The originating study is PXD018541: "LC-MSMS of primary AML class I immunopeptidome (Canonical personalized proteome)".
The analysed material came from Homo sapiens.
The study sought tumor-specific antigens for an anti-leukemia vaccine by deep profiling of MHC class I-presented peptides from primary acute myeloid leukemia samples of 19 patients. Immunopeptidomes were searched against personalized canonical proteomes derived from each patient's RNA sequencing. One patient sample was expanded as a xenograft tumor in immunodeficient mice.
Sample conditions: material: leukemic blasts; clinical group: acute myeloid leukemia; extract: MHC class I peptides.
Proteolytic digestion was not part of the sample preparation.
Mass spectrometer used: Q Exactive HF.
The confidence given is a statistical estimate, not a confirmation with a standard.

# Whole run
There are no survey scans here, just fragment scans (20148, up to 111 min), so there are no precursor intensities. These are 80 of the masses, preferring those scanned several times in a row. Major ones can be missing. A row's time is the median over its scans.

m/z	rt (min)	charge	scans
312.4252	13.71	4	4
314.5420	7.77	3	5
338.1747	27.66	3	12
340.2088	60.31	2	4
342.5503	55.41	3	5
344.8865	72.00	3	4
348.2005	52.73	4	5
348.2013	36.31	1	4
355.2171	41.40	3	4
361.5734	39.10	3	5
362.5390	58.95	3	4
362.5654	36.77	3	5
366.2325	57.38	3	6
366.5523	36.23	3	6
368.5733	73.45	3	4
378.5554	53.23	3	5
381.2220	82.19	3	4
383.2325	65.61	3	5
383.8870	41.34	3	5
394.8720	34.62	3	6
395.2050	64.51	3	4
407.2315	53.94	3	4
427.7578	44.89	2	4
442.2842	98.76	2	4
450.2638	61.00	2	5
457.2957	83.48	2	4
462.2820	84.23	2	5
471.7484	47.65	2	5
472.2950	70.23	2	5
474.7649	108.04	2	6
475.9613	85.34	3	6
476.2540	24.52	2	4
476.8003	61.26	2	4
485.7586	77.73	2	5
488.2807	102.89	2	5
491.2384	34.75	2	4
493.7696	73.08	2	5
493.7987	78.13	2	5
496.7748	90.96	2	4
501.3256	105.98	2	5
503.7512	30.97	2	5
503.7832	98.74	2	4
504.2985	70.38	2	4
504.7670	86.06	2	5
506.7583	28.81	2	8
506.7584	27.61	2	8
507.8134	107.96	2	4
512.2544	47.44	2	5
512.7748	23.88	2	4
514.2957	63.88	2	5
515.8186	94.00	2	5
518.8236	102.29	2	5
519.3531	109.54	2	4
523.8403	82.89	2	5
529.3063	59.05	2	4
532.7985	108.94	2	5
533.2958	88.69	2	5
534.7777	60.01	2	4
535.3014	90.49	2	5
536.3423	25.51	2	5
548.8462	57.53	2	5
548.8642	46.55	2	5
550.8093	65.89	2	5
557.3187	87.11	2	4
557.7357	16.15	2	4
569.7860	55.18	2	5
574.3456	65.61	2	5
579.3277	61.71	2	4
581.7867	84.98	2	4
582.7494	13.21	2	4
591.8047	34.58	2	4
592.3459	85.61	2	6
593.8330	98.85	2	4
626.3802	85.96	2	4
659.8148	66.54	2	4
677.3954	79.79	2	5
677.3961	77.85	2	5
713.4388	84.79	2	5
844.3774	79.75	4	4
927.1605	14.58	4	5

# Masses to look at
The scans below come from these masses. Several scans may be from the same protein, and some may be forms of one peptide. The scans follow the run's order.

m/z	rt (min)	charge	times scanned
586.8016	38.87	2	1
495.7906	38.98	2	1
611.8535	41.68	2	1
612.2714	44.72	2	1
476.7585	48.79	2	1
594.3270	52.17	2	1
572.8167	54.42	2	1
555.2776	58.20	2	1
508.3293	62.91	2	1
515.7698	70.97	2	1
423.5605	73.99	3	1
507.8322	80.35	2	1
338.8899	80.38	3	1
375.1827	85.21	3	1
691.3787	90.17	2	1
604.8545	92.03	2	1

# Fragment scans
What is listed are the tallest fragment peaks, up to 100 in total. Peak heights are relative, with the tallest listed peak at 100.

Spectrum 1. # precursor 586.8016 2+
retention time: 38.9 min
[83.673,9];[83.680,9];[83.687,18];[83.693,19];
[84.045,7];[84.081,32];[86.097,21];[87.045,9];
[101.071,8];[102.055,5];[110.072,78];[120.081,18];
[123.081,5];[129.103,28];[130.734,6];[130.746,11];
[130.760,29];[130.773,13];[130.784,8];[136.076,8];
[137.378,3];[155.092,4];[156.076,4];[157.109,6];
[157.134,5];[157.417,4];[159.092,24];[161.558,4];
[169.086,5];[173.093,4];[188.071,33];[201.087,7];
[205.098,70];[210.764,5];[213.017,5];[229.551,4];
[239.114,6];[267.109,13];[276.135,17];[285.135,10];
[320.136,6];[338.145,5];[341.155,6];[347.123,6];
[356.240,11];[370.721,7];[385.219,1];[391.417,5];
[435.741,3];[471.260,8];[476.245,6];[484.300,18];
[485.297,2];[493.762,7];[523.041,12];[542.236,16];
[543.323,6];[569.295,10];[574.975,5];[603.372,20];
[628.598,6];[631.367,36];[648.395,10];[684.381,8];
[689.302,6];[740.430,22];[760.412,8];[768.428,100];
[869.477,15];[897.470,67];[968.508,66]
Ion assignments: 205.098 is y1 +W; 276.135 is y2 +A; 542.236 is y4 +HE; 689.302 is y5 +F; 356.240 is b3 +RAK; 484.300 is b4 +Q; 631.367 is b5 +F; 768.428 is b6 +H; 897.470 is b7 +E; 968.508 is b8 +A; 476.245 is b8-NH3^2+; 603.372 is a5; 740.430 is a6; 869.477 is a7; 173.093 is int. EA-CO; 201.087 is int. EA; 239.114 is int. HE-CO; 267.109 is int. HE; 285.135 is int. FH; 320.136 is int. HEA-H2O; 338.145 is int. HEA; 84.045 is imm. E-H2O; 84.081 is imm. K-NH3; 101.071 is imm. Q; 102.055 is imm. E; 110.072 is imm. H; 120.081 is imm. F; 159.092 is imm. W
Proposed peptides:
#1 RAKQFHEAW (secure, 99%)

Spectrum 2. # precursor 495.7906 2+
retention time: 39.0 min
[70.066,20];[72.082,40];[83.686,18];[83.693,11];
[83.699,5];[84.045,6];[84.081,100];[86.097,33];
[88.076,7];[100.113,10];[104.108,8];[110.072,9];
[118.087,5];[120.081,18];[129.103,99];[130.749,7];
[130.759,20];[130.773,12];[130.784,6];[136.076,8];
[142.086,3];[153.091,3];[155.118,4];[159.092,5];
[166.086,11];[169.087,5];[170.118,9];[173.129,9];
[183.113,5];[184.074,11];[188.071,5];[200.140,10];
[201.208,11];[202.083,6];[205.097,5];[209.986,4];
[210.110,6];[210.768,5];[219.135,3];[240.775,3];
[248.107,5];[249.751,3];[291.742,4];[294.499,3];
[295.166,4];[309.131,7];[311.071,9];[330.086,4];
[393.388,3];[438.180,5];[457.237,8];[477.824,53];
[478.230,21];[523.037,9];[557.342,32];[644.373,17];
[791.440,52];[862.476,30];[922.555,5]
Ion assignments: 118.087 is y1 +V; 557.342 is y5; 644.373 is y6 +S; 791.440 is y7 +F; 862.476 is y8 +A; 200.140 is b2 +KA; 183.113 is b2-NH3; 70.066 is imm. P; 72.082 is imm. V; 84.081 is imm. K-NH3; 120.081 is imm. F
Proposed peptides:
#1 KAFSPVRSV (secure, 99%)

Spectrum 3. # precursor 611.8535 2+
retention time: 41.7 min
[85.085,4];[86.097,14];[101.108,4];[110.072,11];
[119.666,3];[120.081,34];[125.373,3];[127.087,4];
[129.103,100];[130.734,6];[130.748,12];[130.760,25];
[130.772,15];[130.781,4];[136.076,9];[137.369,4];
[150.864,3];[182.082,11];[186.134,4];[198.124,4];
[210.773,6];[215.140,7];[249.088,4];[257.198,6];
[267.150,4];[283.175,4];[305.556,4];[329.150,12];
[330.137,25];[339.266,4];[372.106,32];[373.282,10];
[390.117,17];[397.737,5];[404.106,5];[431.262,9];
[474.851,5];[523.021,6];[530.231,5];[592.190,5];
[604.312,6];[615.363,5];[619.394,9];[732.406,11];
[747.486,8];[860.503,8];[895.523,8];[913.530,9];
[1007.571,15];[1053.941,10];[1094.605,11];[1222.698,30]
Ion assignments: 182.082 is y1 +Y; 329.150 is y2 +F; 604.312 is y4 +KF; 732.406 is y5 +K; 860.503 is y6 +K; 1007.571 is y7 +F; 1094.605 is y8 +S; 619.394 is b5; 747.486 is b6 +K; 198.124 is b2-H2O; 101.108 is a1; 1222.698 is prec; 120.081 is imm. F; 136.076 is imm. Y
Proposed peptides:
#1 KSFKKKFFY (secure, 99%)

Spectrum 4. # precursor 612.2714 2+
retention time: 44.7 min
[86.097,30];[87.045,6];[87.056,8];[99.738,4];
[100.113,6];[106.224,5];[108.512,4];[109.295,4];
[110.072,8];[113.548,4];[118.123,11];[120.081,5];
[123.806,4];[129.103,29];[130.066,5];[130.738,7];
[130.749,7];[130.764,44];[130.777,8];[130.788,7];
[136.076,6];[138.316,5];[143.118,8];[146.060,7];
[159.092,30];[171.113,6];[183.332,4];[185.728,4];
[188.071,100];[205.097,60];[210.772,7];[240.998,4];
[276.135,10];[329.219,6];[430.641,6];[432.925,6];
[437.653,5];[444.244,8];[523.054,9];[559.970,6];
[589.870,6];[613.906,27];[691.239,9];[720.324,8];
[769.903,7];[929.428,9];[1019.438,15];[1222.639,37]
Ion assignments: 205.097 is y1 +W; 276.135 is y2 +A; 329.219 is b3 +KSI; 444.244 is b4 +D; 720.324 is b6 +EM(+15.99); 1019.438 is b9 +NNA; 86.097 is imm. L/I; 87.056 is imm. N; 159.092 is imm. W
Proposed peptides:
#1 KSIDEM(+15.99)NNAW (secure, 99%)

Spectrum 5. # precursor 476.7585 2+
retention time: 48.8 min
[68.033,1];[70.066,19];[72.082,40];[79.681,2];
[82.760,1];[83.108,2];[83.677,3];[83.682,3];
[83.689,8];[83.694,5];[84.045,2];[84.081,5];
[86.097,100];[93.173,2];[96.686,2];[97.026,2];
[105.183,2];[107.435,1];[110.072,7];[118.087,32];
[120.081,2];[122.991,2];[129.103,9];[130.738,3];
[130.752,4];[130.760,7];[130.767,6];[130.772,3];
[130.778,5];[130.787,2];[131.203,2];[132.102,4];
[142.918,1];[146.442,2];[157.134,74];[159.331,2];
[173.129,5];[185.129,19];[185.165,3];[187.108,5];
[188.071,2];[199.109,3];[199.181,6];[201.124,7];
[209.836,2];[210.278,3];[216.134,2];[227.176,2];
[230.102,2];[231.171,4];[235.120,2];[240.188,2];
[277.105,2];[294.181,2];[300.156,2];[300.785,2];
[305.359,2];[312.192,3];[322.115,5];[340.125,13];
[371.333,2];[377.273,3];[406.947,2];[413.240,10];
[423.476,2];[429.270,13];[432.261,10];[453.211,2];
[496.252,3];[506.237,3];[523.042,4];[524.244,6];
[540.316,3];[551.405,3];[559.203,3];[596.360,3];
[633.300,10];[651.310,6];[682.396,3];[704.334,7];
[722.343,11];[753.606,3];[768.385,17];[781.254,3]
Ion assignments: 118.087 is y1 +V; 231.171 is y2 +I; 429.270 is y4 +PT; 768.385 is y7 +DSH; 185.129 is b2 +AL; 300.156 is b3 +D; 524.244 is b5 +SH; 722.343 is b7 +PT; 506.237 is b5-H2O; 704.334 is b7-H2O; 157.134 is a2; 496.252 is a5; 199.109 is int. PT; 235.120 is int. HP; 294.181 is int. PTI-H2O; 312.192 is int. PTI; 322.115 is int. DSH-H2O; 340.125 is int. DSH; 453.211 is int. LDSH; 70.066 is imm. P; 72.082 is imm. V; 86.097 is imm. L/I; 110.072 is imm. H
Proposed peptides:
#1 ALDSHPTIV (secure, 99%)

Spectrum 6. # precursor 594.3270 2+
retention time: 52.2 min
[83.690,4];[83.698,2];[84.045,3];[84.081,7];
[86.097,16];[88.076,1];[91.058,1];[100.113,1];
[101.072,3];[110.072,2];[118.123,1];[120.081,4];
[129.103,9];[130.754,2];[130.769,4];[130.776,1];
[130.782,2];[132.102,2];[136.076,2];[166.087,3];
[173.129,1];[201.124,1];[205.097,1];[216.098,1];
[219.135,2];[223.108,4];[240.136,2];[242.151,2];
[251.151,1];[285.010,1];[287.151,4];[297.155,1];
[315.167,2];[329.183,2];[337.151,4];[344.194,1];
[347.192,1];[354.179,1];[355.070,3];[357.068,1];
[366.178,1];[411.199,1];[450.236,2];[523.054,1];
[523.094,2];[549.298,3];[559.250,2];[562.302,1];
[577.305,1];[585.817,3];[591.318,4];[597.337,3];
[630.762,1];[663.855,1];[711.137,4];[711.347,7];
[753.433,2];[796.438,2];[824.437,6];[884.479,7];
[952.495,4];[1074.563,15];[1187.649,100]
Ion assignments: 132.102 is y1 +L; 219.135 is y2 +S; 347.192 is y3 +Q; 597.337 is y5 +HL; 753.433 is y6 +R; 884.479 is y7 +M; 591.318 is b4; 201.124 is y2-H2O; 329.183 is y3-H2O; 287.151 is b2-NH3; 711.347 is b5-NH3; 824.437 is b6-NH3; 952.495 is b7-NH3; 585.817 is prec-NH3^2+; 1187.649 is prec; 84.045 is imm. Q-NH3; 86.097 is imm. L/I; 101.072 is imm. Q; 110.072 is imm. H; 120.081 is imm. F
Proposed peptides:
#1 FRMRHLQSL (secure, 99%)

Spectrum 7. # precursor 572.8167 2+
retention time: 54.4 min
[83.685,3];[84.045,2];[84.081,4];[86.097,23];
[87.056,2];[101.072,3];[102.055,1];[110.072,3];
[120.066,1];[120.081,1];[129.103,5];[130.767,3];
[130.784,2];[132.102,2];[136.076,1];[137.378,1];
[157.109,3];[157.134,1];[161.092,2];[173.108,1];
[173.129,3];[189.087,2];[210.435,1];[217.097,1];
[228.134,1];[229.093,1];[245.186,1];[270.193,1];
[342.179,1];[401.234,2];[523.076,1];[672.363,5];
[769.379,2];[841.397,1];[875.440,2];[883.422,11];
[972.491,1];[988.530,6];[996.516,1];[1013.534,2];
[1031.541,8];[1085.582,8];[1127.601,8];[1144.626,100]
Ion assignments: 132.102 is y1 +L; 245.186 is y2 +L; 875.440 is y7; 988.530 is y8 +L; 270.193 is b2 +RL; 401.234 is b3 +M; 672.363 is b5 +RD; 1013.534 is b8 +NNL; 769.379 is b6-NH3; 883.422 is b7-NH3; 996.516 is b8-NH3; 1144.626 is prec; 342.179 is int. NNL; 86.097 is imm. L/I; 87.056 is imm. N
Proposed peptides:
#1 RLMRDNNLL (secure, 99%)

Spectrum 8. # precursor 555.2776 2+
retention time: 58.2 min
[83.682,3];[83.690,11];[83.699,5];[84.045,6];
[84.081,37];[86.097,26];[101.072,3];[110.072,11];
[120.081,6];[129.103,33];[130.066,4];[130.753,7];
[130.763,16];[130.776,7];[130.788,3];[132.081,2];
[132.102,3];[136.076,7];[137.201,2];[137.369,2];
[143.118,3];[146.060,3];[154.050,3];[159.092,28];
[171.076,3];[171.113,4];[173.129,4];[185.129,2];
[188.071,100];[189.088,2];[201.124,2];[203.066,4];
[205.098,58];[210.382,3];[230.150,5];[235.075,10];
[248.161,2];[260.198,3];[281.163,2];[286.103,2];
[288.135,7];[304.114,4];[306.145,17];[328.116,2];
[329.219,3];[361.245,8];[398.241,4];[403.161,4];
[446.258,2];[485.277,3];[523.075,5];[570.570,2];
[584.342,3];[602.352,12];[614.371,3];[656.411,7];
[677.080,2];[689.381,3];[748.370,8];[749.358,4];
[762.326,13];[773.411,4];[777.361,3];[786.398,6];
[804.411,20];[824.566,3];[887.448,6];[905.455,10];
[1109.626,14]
Ion assignments: 205.098 is y1 +W; 306.145 is y2 +T; 329.219 is b3 +KSL; 602.352 is b6 +SSV; 689.381 is b7 +S; 804.411 is b8 +D; 905.455 is b9 +T; 288.135 is y2-H2O; 403.161 is y3-H2O; 398.241 is b4-H2O; 485.277 is b5-H2O; 584.342 is b6-H2O; 786.398 is b8-H2O; 887.448 is b9-H2O; 286.103 is int. SDT-H2O; 304.114 is int. SDT; 84.081 is imm. K-NH3; 86.097 is imm. L/I; 159.092 is imm. W
Proposed peptides:
#1 KSLSSVSDTW (secure, 99%)

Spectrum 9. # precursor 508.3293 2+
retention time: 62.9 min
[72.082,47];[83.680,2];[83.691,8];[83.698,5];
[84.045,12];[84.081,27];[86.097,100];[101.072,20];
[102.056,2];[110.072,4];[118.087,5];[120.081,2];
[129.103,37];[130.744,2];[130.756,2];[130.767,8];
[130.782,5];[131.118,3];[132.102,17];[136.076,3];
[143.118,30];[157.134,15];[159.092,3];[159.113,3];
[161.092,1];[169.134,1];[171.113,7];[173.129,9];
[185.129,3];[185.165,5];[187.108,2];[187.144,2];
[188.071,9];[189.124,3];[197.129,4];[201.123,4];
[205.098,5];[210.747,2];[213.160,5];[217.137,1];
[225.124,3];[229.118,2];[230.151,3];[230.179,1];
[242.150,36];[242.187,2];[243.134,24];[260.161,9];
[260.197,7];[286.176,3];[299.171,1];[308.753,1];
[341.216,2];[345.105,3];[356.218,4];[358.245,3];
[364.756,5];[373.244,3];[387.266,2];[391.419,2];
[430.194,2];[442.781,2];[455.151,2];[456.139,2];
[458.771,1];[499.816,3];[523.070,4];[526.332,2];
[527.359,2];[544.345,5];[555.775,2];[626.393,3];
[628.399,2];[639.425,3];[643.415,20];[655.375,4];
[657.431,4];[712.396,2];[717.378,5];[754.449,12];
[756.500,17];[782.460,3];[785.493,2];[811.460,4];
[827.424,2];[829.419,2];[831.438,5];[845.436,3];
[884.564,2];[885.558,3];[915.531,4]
Ion assignments: 132.102 is y1 +L; 260.161 is y2 +Q; 373.244 is y3 +L; 230.151 is b2 +KT; 358.245 is b3 +K; 544.345 is b5 +SV; 643.415 is b6 +V; 756.500 is b7 +L; 884.564 is b8 +Q; 442.781 is b8^2+; 242.150 is y2-H2O; 243.134 is y2-NH3; 356.218 is y3-NH3; 341.216 is b3-NH3; 526.332 is b5-H2O; 626.393 is b6-NH3; 499.816 is prec-NH3^2+; 286.176 is int. SVV; 72.082 is imm. V; 84.045 is imm. Q-NH3; 84.081 is imm. K-NH3; 86.097 is imm. L/I; 101.072 is imm. Q
Proposed peptides:
#1 KTKSVVLQL (secure, 99%)

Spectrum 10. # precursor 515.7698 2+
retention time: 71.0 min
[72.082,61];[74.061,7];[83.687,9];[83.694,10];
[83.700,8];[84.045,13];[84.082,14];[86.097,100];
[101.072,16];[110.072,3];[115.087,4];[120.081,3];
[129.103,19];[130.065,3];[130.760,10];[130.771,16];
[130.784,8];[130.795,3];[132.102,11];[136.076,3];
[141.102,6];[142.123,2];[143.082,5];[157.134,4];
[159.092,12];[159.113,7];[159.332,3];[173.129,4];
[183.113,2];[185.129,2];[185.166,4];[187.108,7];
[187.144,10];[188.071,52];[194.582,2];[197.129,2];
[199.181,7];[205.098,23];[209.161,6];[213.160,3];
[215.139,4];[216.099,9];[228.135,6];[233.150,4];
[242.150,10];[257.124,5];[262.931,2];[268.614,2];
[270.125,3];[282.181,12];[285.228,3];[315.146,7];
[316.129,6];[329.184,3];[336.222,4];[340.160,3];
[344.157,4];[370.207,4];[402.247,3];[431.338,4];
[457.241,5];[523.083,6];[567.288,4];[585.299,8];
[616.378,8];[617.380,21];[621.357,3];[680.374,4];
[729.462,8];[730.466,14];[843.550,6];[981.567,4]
Ion assignments: 205.098 is y1 +W; 143.082 is b2 +AA; 242.150 is b3 +V; 370.207 is b4 +Q; 457.241 is b5 +S; 585.299 is b6 +Q; 315.146 is y2-H2O; 316.129 is y2-NH3; 567.288 is b6-H2O; 680.374 is b7-H2O; 115.087 is a2; 329.184 is int. SQL; 344.157 is int. QSQ; 72.082 is imm. V; 84.045 is imm. Q-NH3; 86.097 is imm. L/I; 101.072 is imm. Q; 159.092 is imm. W
Proposed peptides:
#1 AAVQSQLQW (secure, 99%)

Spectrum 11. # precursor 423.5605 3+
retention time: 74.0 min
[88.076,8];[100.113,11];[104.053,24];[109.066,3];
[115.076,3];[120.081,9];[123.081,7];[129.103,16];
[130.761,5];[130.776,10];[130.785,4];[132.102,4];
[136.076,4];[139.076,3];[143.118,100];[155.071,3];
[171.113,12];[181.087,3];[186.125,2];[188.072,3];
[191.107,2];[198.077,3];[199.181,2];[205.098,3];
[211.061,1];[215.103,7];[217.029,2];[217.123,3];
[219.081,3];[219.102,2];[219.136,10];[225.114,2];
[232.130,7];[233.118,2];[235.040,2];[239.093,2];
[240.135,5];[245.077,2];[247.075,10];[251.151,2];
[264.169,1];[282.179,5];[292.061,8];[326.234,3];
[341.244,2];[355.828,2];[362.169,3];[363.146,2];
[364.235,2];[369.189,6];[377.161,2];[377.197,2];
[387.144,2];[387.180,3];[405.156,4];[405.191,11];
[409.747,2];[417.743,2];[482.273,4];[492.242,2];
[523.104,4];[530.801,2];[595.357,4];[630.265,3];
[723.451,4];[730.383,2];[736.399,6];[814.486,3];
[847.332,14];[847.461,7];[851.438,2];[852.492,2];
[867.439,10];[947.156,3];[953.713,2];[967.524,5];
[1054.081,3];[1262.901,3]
Ion assignments: 232.130 is y2 +NV; 369.189 is y3 +H; 482.273 is y4 +L; 595.357 is y5 +L; 723.451 is y6 +K; 852.492 is y7 +E; 967.524 is y8 +D; 171.113 is b2 +GL; 215.103 is y2-NH3; 417.743 is y7-H2O^2+; 143.118 is a2; 364.235 is int. LLH; 104.053 is imm. M
Proposed peptides:
#1 GLMDEKLLHNV (secure, 99%)

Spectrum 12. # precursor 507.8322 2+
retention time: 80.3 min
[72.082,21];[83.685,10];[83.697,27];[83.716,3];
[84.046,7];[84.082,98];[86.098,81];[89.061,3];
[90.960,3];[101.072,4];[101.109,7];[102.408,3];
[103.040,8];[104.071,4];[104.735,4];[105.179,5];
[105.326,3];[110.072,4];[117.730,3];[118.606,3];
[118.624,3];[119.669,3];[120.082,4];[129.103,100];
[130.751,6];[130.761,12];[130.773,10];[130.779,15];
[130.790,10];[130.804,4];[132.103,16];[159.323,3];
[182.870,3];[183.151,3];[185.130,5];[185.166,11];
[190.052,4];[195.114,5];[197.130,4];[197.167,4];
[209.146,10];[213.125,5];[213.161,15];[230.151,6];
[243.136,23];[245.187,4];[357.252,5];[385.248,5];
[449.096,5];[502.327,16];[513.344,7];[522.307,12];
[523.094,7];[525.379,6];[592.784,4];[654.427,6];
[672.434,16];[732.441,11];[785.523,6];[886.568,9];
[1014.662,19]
Ion assignments: 132.103 is y1 +L; 502.327 is y4 +KLE; 672.434 is y6 +GI; 785.523 is y7 +L; 886.568 is y8 +T; 230.151 is b2 +KT; 513.344 is b5 +LGI; 243.136 is y2-H2O; 654.427 is y6-H2O; 213.125 is b2-NH3; 101.109 is a1; 1014.662 is prec; 385.248 is int. TLGI; 84.046 is imm. E-H2O; 84.082 is imm. K-NH3; 86.098 is imm. L/I
Proposed peptides:
#1 KTLGIKLEL (secure, 99%)

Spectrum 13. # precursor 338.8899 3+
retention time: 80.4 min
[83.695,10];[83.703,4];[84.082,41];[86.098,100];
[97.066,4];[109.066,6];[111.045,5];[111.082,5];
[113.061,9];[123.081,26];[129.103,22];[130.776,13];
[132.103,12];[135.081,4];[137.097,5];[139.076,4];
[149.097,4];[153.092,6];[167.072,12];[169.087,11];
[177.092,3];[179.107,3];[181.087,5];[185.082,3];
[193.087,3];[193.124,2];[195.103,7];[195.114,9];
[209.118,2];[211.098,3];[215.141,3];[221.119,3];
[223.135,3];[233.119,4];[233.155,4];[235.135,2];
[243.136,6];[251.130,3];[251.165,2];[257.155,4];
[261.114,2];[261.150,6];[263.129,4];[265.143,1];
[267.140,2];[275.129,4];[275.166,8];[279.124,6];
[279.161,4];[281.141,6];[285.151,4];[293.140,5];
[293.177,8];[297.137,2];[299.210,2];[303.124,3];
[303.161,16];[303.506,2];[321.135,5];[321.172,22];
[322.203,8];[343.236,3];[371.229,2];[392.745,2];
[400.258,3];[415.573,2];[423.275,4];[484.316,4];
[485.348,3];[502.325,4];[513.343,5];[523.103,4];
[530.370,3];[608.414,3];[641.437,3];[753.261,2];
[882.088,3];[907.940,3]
The same neutral mass as scan 12, at another charge and at about the same time. Recurring here: that scan's b5, y1 and y4.
Ion assignments: 132.103 is y1 +L; 502.325 is y4 +KLE; 343.236 is b3 +KTL; 400.258 is b4 +G; 513.343 is b5 +I; 641.437 is b6 +K; 243.136 is y2-H2O; 484.316 is y4-H2O; 485.348 is a5; 299.210 is int. GIK; 371.229 is int. KLE; 84.082 is imm. K-NH3; 86.098 is imm. L/I
Proposed peptides:
#1 KTLGIKLEL (secure, 99%)

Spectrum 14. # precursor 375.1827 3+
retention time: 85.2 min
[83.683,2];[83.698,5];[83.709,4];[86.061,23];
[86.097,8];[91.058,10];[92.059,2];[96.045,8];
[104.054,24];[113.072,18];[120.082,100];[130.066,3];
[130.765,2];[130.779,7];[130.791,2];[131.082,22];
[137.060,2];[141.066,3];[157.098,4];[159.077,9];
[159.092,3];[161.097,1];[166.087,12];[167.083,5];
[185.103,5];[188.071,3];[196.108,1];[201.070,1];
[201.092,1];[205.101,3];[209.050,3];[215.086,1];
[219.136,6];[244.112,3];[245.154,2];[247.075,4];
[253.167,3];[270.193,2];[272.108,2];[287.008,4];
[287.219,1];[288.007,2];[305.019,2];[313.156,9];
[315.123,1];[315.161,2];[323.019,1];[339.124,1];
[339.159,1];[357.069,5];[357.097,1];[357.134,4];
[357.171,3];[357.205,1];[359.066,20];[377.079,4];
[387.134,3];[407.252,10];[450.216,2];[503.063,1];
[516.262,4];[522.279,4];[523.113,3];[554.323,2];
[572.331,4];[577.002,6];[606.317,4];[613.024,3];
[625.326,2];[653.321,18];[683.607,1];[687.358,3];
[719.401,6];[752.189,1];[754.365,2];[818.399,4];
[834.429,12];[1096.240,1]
Ion assignments: 166.087 is y1 +F; 313.156 is y2 +F; 450.216 is y3 +H; 606.317 is y4 +R; 719.401 is y5 +I; 834.429 is y6 +D; 159.077 is b2 +GT; 141.066 is b2-H2O; 272.108 is b3-H2O; 387.134 is b4-H2O; 131.082 is a2; 247.075 is int. MD; 270.193 is int. IR; 407.252 is int. IRH; 516.262 is int. MDIR; 522.279 is int. DIRH; 554.323 is int. IRHF; 86.097 is imm. L/I; 104.054 is imm. M; 120.082 is imm. F
Proposed peptides:
#1 GTMDIRHFF (secure, 99%)

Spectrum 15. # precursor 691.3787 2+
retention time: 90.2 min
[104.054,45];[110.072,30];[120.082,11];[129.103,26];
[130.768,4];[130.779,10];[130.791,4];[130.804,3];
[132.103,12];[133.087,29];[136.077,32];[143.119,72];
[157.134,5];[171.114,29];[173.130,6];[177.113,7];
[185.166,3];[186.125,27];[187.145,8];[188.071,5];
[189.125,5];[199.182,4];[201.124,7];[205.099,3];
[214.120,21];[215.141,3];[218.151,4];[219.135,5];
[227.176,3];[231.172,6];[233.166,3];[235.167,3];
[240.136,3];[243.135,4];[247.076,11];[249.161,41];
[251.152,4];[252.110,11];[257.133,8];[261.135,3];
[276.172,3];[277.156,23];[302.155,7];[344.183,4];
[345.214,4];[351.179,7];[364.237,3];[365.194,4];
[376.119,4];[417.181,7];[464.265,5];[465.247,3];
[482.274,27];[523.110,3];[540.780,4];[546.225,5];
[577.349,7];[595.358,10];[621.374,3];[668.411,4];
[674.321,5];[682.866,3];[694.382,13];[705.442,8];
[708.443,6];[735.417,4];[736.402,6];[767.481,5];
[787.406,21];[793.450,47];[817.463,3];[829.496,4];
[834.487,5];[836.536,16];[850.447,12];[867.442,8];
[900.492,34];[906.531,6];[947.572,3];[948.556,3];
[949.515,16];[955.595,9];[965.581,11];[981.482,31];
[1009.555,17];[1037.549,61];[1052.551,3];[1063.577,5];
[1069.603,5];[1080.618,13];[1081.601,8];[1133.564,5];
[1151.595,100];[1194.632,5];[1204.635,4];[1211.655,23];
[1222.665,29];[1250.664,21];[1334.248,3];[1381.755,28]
Compared with scan 11, the neutral mass is about 113.08 Da heavier. Shared peaks include that scan's b2. Shifted by that mass: scan 11's y2 to 345.214 (y3 here), y3 to 482.274 (y4 here), y4 to 595.358 (y5 here), y5 to 708.443 (y6 here), y6 to 836.536 (y7 here).
Ion assignments: 132.103 is y1 +L; 231.172 is y2 +V; 345.214 is y3 +N; 482.274 is y4 +H; 595.358 is y5 +L; 708.443 is y6 +L; 836.536 is y7 +K; 965.581 is y8 +E; 1080.618 is y9 +D; 1211.655 is y10 +M; 171.114 is b2 +GL; 302.155 is b3 +M; 417.181 is b4 +D; 546.225 is b5 +E; 674.321 is b6 +K; 787.406 is b7 +L; 900.492 is b8 +L; 1037.549 is b9 +H; 1151.595 is b10 +N; 1250.664 is b11 +V; 464.265 is y4-H2O; 465.247 is y4-NH3; 947.572 is y8-H2O; 948.556 is y8-NH3; 1063.577 is y9-NH3; 1194.632 is y10-NH3; 143.119 is a2; 1009.555 is a9; 1222.665 is a11; 682.866 is prec-NH3^2+; 1381.755 is prec; 186.125 is int. NV-CO; 199.182 is int. LL-CO; 214.120 is int. NV; 227.176 is int. LL; 247.076 is int. MD; 251.152 is int. LH; 252.110 is int. HN; 351.179 is int. HNV; 364.237 is int. LLH; 365.194 is int. LHN; 376.119 is int. MDE; 104.054 is imm. M; 110.072 is imm. H
Proposed peptides:
#1 GLMDEKLLHNVL (secure, 99%)

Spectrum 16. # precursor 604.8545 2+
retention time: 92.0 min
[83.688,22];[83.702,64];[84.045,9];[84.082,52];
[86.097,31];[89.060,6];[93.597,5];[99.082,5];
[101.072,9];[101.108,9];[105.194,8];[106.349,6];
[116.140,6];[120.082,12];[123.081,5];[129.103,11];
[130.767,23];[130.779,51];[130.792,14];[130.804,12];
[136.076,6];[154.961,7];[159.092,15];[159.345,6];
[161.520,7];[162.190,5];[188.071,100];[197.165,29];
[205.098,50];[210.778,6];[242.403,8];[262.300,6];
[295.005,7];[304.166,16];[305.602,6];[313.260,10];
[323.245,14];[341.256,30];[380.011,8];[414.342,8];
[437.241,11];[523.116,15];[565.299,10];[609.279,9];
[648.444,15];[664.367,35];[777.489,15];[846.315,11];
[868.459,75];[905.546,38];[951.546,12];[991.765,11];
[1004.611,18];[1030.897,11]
Ion assignments: 205.098 is y1 +W; 304.166 is y2 +V; 868.459 is y7; 341.256 is b3 +KVL; 648.444 is b6 +PPL; 777.489 is b7 +E; 905.546 is b8 +Q; 1004.611 is b9 +V; 323.245 is b3-H2O; 101.108 is a1; 313.260 is a3; 437.241 is int. PPLE; 565.299 is int. PPLEQ; 664.367 is int. PPLEQV; 84.045 is imm. E-H2O; 84.082 is imm. K-NH3; 86.097 is imm. L/I; 101.072 is imm. Q; 159.092 is imm. W
Proposed peptides:
#1 KVLPPLEQVW (secure, 99%)

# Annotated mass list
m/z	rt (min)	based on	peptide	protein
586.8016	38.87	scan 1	RAKQFHEAW	MACF1 (or a close relative)
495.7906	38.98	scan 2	KAFSPVRSV	ID2
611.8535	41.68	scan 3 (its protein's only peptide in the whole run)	KSFKKKFFY	CMTR1 (rests on one peptide)
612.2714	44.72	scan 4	KSIDEM(+15.99)NNAW	MACF1
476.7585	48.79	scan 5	ALDSHPTIV	ID2
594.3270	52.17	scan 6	FRMRHLQSL	MACF1
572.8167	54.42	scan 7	RLMRDNNLL	RLIM
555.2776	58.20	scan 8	KSLSSVSDTW	MACF1
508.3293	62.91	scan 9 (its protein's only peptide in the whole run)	KTKSVVLQL	ELP1 (rests on one peptide)
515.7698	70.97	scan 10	AAVQSQLQW	MACF1
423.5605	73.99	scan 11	GLMDEKLLHNV	MACF1
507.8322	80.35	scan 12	KTLGIKLEL	MACF1
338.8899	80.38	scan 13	KTLGIKLEL	MACF1
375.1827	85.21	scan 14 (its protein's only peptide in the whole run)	GTMDIRHFF	RBM12 (rests on one peptide)
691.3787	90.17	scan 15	GLMDEKLLHNVL	MACF1
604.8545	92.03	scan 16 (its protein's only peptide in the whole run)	KVLPPLEQVW	KDM6B (rests on one peptide)

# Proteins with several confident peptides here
- Scans 1, 4, 6, 8, 10, 11, 12, 13 and 15: 8 peptides of Microtubule-actin cross-linking factor 1, isoforms 1/2/3/4/5 (MACF1, Q9UPN3). These scans cover residues 674-682, 762-770, 2210-2218, 2358-2369, 3458-3467, 6085-6094 and 6552-6560 of its 7388 residues. 1 of the peptides could also come from a close relative.
- Scans 2 and 5: 2 peptides of DNA-binding protein inhibitor ID-2 (ID2, Q02363). These scans cover residues 2-10 and 78-86 of its 134 residues.